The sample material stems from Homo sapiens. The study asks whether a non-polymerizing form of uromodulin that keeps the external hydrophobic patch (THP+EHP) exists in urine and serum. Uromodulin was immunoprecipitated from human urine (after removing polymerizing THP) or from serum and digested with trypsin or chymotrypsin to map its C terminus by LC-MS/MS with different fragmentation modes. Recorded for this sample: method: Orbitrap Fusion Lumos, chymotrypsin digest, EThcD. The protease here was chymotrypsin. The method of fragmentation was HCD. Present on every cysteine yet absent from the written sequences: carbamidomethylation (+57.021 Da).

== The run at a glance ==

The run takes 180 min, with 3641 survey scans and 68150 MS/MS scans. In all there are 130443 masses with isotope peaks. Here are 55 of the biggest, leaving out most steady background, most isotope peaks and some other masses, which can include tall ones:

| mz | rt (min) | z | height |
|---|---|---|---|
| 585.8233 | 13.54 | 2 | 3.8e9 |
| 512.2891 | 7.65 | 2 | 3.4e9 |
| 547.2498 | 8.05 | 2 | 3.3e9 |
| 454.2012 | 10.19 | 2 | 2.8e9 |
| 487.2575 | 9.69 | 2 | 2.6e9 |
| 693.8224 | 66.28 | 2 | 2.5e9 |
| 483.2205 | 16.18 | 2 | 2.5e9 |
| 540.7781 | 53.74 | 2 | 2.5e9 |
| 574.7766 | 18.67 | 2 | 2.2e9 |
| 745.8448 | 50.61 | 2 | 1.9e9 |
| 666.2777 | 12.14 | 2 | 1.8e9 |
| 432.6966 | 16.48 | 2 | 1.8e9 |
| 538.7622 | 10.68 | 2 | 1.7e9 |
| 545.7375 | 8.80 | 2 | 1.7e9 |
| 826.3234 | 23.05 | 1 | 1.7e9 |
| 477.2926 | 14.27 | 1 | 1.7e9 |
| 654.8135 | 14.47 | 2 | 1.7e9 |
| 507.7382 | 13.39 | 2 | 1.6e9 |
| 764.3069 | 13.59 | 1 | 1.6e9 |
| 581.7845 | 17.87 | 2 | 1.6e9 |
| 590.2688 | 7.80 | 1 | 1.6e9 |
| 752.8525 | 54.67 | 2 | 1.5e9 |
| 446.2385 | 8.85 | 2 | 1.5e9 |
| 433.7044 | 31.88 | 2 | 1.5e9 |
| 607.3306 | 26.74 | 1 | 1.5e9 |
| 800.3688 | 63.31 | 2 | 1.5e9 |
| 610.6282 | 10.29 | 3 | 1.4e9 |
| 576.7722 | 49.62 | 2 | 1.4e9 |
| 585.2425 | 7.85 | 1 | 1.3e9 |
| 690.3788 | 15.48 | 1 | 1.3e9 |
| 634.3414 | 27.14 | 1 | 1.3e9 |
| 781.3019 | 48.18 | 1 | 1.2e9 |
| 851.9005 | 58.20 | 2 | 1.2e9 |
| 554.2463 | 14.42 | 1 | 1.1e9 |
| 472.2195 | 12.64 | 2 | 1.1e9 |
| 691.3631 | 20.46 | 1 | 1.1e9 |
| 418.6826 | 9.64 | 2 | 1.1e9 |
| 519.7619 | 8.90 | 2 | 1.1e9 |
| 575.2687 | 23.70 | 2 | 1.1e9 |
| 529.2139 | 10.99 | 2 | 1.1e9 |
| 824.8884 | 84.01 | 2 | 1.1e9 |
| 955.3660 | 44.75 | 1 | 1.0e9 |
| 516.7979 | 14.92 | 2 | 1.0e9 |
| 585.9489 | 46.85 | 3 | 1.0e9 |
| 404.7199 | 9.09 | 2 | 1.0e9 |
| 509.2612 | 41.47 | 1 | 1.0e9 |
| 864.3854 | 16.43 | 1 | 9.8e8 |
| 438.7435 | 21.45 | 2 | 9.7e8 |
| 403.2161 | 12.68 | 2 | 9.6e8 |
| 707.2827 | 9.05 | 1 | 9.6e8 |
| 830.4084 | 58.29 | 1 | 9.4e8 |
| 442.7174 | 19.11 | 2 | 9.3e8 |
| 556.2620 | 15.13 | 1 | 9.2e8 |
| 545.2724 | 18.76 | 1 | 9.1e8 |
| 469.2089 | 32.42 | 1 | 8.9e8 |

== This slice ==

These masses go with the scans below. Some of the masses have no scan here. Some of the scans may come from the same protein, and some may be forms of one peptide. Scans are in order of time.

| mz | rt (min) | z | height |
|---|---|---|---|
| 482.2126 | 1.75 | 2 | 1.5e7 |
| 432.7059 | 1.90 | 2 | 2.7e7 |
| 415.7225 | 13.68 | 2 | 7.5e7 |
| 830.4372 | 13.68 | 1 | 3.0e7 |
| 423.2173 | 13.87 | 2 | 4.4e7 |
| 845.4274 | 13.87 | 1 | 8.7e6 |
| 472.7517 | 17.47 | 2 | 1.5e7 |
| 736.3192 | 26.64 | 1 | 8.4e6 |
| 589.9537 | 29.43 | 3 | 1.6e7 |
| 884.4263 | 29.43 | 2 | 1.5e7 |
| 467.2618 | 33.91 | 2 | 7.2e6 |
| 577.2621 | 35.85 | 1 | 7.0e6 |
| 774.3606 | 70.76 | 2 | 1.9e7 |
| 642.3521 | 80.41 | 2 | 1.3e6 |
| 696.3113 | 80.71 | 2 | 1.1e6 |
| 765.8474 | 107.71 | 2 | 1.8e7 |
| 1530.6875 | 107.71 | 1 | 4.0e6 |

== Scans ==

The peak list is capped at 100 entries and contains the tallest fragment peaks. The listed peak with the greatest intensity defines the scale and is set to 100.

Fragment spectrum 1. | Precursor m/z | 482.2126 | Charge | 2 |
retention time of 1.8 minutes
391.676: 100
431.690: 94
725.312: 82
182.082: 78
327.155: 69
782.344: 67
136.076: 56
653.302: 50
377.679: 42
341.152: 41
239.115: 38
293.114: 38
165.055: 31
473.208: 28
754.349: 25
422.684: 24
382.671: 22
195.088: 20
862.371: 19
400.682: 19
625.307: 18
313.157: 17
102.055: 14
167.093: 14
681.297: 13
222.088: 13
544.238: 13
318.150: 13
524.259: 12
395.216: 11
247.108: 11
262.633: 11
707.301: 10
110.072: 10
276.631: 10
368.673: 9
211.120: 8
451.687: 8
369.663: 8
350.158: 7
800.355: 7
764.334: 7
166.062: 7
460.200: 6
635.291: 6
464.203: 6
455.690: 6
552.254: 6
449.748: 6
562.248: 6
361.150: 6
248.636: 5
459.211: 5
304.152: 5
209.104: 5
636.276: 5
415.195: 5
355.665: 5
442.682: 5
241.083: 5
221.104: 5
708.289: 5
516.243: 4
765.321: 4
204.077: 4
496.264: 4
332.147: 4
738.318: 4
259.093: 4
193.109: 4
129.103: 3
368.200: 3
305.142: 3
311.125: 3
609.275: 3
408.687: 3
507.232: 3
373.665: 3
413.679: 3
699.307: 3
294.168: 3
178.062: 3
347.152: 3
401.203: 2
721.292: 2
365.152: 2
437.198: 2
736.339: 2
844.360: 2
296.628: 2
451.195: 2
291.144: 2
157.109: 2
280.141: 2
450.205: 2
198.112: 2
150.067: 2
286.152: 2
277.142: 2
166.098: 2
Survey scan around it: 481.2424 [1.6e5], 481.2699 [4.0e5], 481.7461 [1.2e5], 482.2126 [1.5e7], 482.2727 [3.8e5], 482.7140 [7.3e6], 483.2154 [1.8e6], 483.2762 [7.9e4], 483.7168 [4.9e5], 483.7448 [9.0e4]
Ions assigned: {"391.676": "b6++", "431.690": "y6++", "725.312": "y5", "182.082": "y1", "327.155": "b5++", "782.344": "b6", "136.076": "immonium Y", "653.302": "b5", "239.115": "b2", "293.114": "y2-H2O", "473.208": "precursor-H2O++", "754.349": "a6", "422.684": "y6-H2O++", "382.671": "b6-H2O++", "862.371": "y6", "625.307": "a5", "102.055": "immonium E", "544.238": "int REEE", "318.150": "b5-H2O++", "524.259": "b4", "395.216": "b3", "262.633": "b4++", "707.301": "y5-H2O", "110.072": "immonium H", "211.120": "a2", "764.334": "b6-H2O", "635.291": "b5-H2O", "552.254": "int HREE", "636.276": "b5-NH3", "415.195": "int REE", "241.083": "int EE-H2O", "221.104": "b2-H2O", "708.289": "y5-NH3", "765.321": "b6-NH3", "496.264": "a4", "259.093": "int EE", "311.125": "y2", "507.232": "b4-NH3", "294.168": "int HR", "844.360": "y6-H2O", "286.152": "int RE"}
Hits:
* THREEEY - 99%

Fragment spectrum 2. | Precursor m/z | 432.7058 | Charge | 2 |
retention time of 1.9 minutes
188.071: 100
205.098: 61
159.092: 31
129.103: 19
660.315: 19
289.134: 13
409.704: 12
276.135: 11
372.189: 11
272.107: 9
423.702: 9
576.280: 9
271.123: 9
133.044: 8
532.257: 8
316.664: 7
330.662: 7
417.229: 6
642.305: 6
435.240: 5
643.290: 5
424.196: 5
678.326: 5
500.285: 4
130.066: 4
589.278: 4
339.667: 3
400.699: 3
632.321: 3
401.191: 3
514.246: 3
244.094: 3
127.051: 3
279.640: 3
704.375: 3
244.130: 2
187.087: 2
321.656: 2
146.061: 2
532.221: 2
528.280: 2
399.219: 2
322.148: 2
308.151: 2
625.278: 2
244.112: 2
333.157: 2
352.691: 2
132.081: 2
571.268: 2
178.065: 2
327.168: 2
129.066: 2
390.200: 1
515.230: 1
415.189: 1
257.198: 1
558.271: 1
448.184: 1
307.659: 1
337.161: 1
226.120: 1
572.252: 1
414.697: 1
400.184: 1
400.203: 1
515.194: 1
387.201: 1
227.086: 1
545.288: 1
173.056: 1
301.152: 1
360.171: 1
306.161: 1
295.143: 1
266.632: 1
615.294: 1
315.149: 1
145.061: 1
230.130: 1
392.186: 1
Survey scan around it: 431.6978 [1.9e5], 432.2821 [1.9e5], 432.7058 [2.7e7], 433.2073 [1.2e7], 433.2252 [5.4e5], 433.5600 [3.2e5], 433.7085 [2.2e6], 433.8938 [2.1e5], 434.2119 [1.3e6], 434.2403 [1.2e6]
Ions assigned: none
Hits: none found

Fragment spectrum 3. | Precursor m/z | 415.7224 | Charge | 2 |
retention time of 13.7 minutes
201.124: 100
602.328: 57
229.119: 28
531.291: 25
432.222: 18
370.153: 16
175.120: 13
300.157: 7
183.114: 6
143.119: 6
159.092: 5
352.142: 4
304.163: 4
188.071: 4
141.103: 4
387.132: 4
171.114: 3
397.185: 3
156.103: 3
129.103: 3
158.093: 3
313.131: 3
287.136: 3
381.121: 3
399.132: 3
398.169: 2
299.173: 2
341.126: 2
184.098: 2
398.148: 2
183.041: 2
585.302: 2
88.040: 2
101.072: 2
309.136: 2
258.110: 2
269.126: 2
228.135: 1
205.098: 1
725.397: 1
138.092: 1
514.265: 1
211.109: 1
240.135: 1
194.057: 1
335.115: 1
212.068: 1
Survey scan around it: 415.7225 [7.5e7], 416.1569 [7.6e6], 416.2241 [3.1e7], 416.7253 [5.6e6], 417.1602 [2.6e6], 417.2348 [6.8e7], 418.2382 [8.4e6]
Ions assigned: {"201.124": "a2", "602.328": "y5", "229.119": "b2", "531.291": "y4", "432.222": "y3", "175.120": "y1", "300.157": "b3", "143.119": "int AV-CO", "304.163": "y2", "171.114": "int AV", "158.093": "y1-NH3", "287.136": "y2-NH3", "299.173": "int AVQ", "585.302": "y5-NH3", "88.040": "a1", "101.072": "immonium Q", "258.110": "int QE", "228.135": "int VQ", "514.265": "y4-NH3", "211.109": "b2-H2O"}
Hits:
* DLAVQER - 99%

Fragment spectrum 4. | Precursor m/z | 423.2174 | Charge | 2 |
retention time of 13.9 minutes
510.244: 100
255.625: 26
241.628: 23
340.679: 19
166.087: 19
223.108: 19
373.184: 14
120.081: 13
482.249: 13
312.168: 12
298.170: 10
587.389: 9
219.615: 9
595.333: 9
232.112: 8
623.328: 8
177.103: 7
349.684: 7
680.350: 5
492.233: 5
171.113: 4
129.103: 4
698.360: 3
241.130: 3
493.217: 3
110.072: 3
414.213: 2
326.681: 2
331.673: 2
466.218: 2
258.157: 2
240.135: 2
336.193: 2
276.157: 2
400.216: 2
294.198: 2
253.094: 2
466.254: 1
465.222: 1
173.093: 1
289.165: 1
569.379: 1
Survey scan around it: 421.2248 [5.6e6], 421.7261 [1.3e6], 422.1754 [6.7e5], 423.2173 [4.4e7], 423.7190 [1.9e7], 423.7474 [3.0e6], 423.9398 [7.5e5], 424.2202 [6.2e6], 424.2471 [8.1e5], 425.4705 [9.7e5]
Ions assigned: {"510.244": "b4", "255.625": "b4++", "340.679": "b6++", "166.087": "y1", "223.108": "y2", "373.184": "b3", "120.081": "immonium F", "482.249": "a4", "312.168": "b5++", "595.333": "a5", "623.328": "b5", "680.350": "b6", "492.233": "b4-H2O", "171.113": "int LG", "241.130": "b2-NH3", "493.217": "b4-NH3", "110.072": "immonium H", "414.213": "precursor-H2O++", "331.673": "b6-H2O++", "258.157": "b2", "336.193": "y3", "253.094": "int DH"}
Hits:
* TRDHLGF - 98%

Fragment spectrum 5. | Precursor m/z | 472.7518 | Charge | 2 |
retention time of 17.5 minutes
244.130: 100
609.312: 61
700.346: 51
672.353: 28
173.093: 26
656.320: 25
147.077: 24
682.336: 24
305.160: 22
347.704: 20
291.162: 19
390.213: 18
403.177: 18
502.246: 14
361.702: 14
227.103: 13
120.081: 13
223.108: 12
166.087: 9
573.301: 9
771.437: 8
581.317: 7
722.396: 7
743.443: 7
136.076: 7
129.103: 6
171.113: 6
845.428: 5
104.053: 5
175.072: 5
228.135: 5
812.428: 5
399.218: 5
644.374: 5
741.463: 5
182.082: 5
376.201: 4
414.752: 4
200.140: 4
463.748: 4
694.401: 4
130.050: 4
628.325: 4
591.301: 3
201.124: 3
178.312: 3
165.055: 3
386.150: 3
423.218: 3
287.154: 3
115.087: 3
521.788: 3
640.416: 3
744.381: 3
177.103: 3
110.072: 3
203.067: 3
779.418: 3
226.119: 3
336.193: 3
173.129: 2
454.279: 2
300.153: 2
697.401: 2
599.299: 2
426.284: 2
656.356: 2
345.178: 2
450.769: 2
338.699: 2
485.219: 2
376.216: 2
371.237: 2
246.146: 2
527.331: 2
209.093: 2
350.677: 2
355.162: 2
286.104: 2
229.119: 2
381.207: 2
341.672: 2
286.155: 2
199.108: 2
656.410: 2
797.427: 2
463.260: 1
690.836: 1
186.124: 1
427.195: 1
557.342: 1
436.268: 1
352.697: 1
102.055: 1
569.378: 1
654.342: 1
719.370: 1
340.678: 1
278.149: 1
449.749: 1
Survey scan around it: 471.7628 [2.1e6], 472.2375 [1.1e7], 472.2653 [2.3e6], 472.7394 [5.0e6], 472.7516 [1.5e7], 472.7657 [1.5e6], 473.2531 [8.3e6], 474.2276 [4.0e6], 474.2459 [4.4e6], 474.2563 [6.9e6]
Compared with scan 4, the neutral mass is about 99.07 Da heavier. The peaks in common include that scan's y1, y2 and y3. Shifted by that mass, divided by the ion's charge: that scan's b4 to 609.312 (b5 here), b4++ to 305.160 (b5++ here), b5 to 722.396 (b6 here), b5++ to 361.702 (b6++ here), b6 to 779.418 (b7 here).
Ions assigned: {"609.312": "b5", "305.160": "b5++", "390.213": "b7++", "361.702": "b6++", "120.081": "immonium F", "223.108": "y2", "166.087": "y1", "581.317": "a5", "722.396": "b6", "845.428": "y7", "463.748": "precursor-H2O++", "694.401": "a6", "591.301": "b5-H2O", "201.124": "b2", "423.218": "y7++", "744.381": "y6", "110.072": "immonium H", "779.418": "b7", "336.193": "y3", "173.129": "a2", "381.207": "b7-H2O++", "352.697": "b6-H2O++"}
Hits:
* VTRDHLGF - 98%

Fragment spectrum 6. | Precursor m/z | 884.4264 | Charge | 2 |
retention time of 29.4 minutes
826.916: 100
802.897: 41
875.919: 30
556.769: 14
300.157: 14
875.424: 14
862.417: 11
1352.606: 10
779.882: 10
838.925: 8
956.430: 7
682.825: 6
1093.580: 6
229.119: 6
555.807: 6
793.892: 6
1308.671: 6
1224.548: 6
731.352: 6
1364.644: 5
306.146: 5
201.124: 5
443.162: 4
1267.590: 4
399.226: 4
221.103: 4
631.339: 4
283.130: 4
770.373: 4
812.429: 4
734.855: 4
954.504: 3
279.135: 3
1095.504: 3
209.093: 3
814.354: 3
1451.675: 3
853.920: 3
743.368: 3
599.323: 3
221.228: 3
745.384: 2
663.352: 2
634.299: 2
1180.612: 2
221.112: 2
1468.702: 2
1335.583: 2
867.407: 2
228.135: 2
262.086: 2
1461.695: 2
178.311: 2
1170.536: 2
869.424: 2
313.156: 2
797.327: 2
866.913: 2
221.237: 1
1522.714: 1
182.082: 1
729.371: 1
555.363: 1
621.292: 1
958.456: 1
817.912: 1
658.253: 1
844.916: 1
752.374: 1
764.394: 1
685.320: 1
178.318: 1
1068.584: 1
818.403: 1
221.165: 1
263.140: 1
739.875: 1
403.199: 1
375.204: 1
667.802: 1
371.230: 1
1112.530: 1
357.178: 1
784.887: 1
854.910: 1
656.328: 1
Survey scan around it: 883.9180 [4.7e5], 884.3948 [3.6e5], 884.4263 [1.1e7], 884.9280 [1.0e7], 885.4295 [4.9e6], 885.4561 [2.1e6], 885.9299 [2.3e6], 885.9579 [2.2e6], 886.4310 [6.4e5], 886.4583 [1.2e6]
Against scan 3, this peptide measures about 937.41 Da heavier. Shared peaks include that scan's b2 and b3. Shifted by that mass: that scan's y1 to 1112.530 (y9 here), y4 to 1468.702 (y12 here).
Ions assigned: {"826.916": "y14++", "875.919": "precursor-NH3++", "556.769": "y9++", "300.157": "b3", "875.424": "precursor-H2O++", "1352.606": "y11-NH3", "956.430": "y8", "1093.580": "b10-NH3", "229.119": "b2", "555.807": "b10++", "793.892": "b14++", "1308.671": "b12-NH3", "1224.548": "y10-NH3", "201.124": "a2", "443.162": "y3", "399.226": "b4", "283.130": "y2", "770.373": "y13++", "812.429": "b7", "734.855": "y12++", "954.504": "b9", "1095.504": "y9-NH3", "814.354": "y6", "1451.675": "y12-NH3", "743.368": "b13++", "599.323": "b11++", "663.352": "b12++", "1180.612": "b11-NH3", "1468.702": "y12", "228.135": "int VQ", "262.086": "int CT", "797.327": "y6-NH3", "1522.714": "y13-NH3", "182.082": "y1", "621.292": "y10++", "817.912": "y14-H2O++", "658.253": "y5", "685.320": "y11++", "818.403": "y14-NH3++", "371.230": "a4", "1112.530": "y9", "357.178": "int VQE", "784.887": "b14-H2O++", "656.328": "b6"}
Hits:
* DLAVQERAARSQCTY - 99%

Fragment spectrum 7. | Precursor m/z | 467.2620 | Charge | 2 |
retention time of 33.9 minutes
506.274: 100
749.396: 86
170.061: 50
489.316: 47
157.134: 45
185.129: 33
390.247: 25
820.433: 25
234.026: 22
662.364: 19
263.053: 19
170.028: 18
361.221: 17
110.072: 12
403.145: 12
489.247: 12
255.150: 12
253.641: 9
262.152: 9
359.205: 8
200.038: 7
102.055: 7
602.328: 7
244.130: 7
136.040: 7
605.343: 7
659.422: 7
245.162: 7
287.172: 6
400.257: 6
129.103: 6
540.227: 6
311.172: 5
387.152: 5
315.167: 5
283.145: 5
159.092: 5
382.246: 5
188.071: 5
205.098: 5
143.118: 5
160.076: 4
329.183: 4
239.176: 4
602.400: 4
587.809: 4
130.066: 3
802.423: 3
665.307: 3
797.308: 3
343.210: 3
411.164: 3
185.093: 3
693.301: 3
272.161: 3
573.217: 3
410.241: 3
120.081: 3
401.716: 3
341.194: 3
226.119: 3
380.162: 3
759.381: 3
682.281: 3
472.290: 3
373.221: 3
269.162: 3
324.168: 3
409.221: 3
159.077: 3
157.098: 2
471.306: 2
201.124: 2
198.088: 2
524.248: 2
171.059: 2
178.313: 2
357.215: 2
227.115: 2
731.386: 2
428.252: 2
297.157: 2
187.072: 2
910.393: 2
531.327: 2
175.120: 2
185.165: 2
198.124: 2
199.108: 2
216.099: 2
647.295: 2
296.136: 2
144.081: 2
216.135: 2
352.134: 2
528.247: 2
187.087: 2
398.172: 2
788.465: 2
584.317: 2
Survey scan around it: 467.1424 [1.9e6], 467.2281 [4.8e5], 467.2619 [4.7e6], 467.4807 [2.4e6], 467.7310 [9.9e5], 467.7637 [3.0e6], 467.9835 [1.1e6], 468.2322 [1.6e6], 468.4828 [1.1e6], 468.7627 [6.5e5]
Ions assigned: {"506.274": "y4", "749.396": "y7", "157.134": "a2", "185.129": "b2", "820.433": "y8", "662.364": "y6", "489.247": "y4-NH3", "253.641": "y4++", "244.130": "int SGV", "605.343": "y5", "400.257": "a5", "129.103": "int GV-CO", "311.172": "b4-H2O", "315.167": "int ASGV", "329.183": "b4", "802.423": "y8-H2O", "185.093": "int PS", "272.161": "b3", "410.241": "b5-H2O", "120.081": "immonium F", "401.716": "y8-H2O++", "341.194": "int PSR", "226.119": "int SGV-H2O", "409.221": "y3", "159.077": "int AS", "157.098": "int GV", "198.088": "int ASG-H2O", "731.386": "y7-H2O", "428.252": "b5", "216.099": "int ASG"}
Hits:
* LASGVPSRF - 99%

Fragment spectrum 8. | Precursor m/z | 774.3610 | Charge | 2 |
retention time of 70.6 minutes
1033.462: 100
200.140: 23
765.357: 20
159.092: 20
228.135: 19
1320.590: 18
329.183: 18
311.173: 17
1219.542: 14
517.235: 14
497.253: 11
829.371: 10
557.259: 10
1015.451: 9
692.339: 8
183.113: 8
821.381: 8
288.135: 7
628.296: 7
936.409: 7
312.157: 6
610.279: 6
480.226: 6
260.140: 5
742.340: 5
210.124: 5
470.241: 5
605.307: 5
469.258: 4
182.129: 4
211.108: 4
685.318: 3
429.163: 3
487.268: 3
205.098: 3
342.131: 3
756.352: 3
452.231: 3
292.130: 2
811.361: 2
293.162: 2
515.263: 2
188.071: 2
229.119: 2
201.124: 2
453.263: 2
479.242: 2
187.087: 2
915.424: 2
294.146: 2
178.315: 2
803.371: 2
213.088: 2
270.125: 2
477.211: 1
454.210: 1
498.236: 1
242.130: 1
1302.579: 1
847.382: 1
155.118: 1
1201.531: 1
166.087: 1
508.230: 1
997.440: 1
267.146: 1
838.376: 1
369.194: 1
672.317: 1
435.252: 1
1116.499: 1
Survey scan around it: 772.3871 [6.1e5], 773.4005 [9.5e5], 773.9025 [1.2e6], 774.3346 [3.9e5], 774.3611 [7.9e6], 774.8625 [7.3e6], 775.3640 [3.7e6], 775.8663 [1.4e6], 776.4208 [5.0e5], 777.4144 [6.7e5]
Ions assigned: {"1033.462": "y10", "200.140": "a2", "765.357": "precursor-H2O++", "159.092": "immonium W", "228.135": "b2", "1320.590": "y12", "329.183": "b3", "311.173": "b3-H2O", "1219.542": "y11", "517.235": "y10++", "497.253": "b4-H2O", "557.259": "int PDESK", "1015.451": "y10-H2O", "692.339": "y7", "183.113": "int VT-H2O", "821.381": "y8", "288.135": "int TW", "628.296": "int PDESKA", "936.409": "y9", "312.157": "b3-NH3", "610.279": "y11++", "260.140": "int TW-CO", "210.124": "b2-H2O", "605.307": "y6", "211.108": "b2-NH3", "429.163": "int PDES", "487.268": "a4", "205.098": "y1", "342.131": "int PDE", "292.130": "y2", "515.263": "b4", "201.124": "int VT", "187.087": "y1-H2O", "803.371": "y8-H2O", "213.088": "int PD", "270.125": "int TW-H2O", "477.211": "y5", "498.236": "b4-NH3", "1302.579": "y12-H2O", "1201.531": "y11-H2O", "508.230": "y10-H2O++", "838.376": "b7-H2O", "672.317": "b13++"}
Hits:
* QVTWPDESKAGGSW - 99%

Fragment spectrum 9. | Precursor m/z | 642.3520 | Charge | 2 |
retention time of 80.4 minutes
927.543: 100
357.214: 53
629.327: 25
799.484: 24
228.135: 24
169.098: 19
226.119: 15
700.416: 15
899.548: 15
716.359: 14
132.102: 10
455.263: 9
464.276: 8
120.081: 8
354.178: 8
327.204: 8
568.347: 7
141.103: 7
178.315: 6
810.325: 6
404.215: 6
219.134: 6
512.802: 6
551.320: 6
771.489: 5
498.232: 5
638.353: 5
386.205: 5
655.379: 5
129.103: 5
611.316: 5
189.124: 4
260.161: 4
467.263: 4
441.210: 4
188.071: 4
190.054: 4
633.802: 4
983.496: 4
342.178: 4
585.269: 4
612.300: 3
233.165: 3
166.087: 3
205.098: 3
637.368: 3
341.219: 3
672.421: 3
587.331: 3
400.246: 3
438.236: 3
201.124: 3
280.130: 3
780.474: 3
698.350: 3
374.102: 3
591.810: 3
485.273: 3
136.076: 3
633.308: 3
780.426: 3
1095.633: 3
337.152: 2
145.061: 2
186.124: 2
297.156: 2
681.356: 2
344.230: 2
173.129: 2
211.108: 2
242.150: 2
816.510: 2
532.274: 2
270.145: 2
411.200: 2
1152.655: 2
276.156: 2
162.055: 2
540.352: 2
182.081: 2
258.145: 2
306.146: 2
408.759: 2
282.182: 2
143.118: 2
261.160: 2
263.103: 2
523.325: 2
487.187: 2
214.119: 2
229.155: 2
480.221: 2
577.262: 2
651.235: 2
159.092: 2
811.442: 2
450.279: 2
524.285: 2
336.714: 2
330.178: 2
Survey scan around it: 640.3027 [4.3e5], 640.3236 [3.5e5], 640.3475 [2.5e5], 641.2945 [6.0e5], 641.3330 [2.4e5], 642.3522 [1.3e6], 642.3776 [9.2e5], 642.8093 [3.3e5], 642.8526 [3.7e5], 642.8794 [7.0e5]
Ions assigned: {"629.327": "y6", "228.135": "b2", "716.359": "y7", "132.102": "y1", "455.263": "b4", "354.178": "int PQQ", "327.204": "b3", "568.347": "b5", "404.215": "y4", "219.134": "y2", "551.320": "b5-NH3", "498.232": "int PQQGS", "638.353": "b6-NH3", "386.205": "y4-H2O", "655.379": "b6", "611.316": "y6-H2O", "441.210": "int SPQQ", "342.178": "int NVQ", "612.300": "y6-NH3", "637.368": "b6-H2O", "341.219": "int VQL", "438.236": "b4-NH3", "201.124": "y2-H2O", "698.350": "y7-H2O", "211.108": "b2-NH3", "532.274": "y5", "411.200": "int PQQG", "276.156": "y3", "540.352": "a5", "258.145": "y3-H2O"}
Hits:
* LNVQLSPQQGSL - 99%

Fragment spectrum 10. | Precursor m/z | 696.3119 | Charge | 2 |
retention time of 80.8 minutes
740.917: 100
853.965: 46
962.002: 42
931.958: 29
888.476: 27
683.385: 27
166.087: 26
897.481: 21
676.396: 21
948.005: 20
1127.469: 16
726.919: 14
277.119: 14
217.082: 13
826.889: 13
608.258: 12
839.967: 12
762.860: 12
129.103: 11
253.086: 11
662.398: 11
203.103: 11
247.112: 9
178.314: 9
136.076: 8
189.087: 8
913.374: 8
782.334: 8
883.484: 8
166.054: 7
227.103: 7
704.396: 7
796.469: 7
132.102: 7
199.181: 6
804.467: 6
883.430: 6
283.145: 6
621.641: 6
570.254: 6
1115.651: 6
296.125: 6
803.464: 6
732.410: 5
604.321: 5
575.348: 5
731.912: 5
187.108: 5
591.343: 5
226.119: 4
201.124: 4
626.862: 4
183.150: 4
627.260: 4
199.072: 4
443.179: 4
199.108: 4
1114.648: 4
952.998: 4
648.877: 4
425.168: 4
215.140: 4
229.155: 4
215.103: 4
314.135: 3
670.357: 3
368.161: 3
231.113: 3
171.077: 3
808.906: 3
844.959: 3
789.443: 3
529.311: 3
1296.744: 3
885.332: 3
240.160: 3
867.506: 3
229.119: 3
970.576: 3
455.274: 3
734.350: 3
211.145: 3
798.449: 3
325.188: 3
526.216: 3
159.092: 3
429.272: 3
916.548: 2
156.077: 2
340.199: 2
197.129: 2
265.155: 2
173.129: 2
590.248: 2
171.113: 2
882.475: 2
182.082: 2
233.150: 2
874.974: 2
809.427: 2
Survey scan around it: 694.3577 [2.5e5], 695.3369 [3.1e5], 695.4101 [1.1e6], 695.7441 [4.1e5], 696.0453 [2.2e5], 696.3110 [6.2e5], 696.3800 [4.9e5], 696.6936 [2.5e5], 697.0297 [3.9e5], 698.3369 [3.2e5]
Ions assigned: {"166.087": "y1", "1127.469": "b10", "913.374": "b8", "782.334": "b7", "570.254": "b5", "226.119": "b2-NH3", "340.199": "b3", "265.155": "y2"}
Hits:
* KNPDDPDMVDVF - 90%

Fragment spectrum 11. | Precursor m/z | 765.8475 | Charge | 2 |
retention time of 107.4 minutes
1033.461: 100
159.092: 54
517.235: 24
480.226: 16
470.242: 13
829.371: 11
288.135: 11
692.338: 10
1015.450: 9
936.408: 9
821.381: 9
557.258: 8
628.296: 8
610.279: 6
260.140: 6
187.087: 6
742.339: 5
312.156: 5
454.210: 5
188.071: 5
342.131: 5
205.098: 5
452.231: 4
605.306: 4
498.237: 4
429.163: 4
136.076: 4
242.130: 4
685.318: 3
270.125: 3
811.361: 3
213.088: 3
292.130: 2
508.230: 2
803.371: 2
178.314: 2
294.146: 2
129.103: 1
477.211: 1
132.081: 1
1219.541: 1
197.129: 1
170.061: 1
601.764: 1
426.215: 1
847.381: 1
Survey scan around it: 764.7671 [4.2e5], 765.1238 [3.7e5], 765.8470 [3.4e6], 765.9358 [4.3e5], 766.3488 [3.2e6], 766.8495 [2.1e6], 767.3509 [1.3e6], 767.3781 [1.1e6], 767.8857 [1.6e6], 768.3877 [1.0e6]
Relative to scan 8, the neutral mass is about 17.03 Da lighter. Shared peaks include scan 8's y6, y7, y8, y9, y10, y10++, y11 and y11++. Shifted by that mass: that scan's b3 to 312.156, b4 to 498.237.
Ions assigned: {"1033.461": "y10", "159.092": "immonium W", "517.235": "y10++", "480.226": "b4-H2O", "470.242": "a4", "288.135": "int TW", "692.338": "y7", "1015.450": "y10-H2O", "936.408": "y9", "821.381": "y8", "557.258": "int PDESK", "628.296": "int PDESKA", "610.279": "y11++", "260.140": "int TW-CO", "187.087": "y1-H2O", "312.156": "b3", "342.131": "int PDE", "205.098": "y1", "605.306": "y6", "498.237": "b4", "429.163": "int PDES", "270.125": "int TW-H2O", "213.088": "int PD", "292.130": "y2", "508.230": "y10-H2O++", "803.371": "y8-H2O", "294.146": "b3-H2O", "477.211": "y5", "1219.541": "y11", "601.764": "y11-NH3++"}
Hits:
* [-17.0265]-QVTWPDESKAGGSW - 99%

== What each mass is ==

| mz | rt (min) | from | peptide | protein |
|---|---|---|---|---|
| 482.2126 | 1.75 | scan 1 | THREEEY | FLG, a contaminant |
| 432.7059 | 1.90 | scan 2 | unknown | - |
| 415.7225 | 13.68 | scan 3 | DLAVQER | CPN2 (or a close relative) |
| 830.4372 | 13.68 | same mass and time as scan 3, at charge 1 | DLAVQER | CPN2 (or a close relative) |
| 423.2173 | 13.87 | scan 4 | TRDHLGF | CPN2 |
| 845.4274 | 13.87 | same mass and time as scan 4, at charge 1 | TRDHLGF | CPN2 |
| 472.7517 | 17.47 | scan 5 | VTRDHLGF | CPN2 |
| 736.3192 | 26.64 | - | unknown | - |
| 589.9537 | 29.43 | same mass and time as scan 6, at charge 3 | DLAVQERAARSQCTY | CPN2 |
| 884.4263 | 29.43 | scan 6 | DLAVQERAARSQCTY | CPN2 |
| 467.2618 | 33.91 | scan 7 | LASGVPSRF | - |
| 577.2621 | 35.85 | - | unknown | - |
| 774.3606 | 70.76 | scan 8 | QVTWPDESKAGGSW | CPN2 |
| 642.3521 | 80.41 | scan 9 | LNVQLSPQQGSL | CPN2 |
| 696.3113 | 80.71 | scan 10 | KNPDDPDMVDVF | FLG, a contaminant |
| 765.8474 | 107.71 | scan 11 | [-17.0265]-QVTWPDESKAGGSW | CPN2 |
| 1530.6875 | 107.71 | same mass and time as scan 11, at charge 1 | [-17.0265]-QVTWPDESKAGGSW | CPN2 |

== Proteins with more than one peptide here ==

- Scans 1 and 10: 2 peptides of Filaggrin (FLG, P20930), a common contaminant. These scans cover residues 46-57 and 167-173 of its 4061 residues.
- Scans 3, 4, 5, 6, 8, 9 and 11: 6 peptides of Carboxypeptidase N subunit 2 (CPN2, P22792). These scans cover residues 447-483 and 502-513 of its 545 residues. 1 of the peptides could also come from a close relative.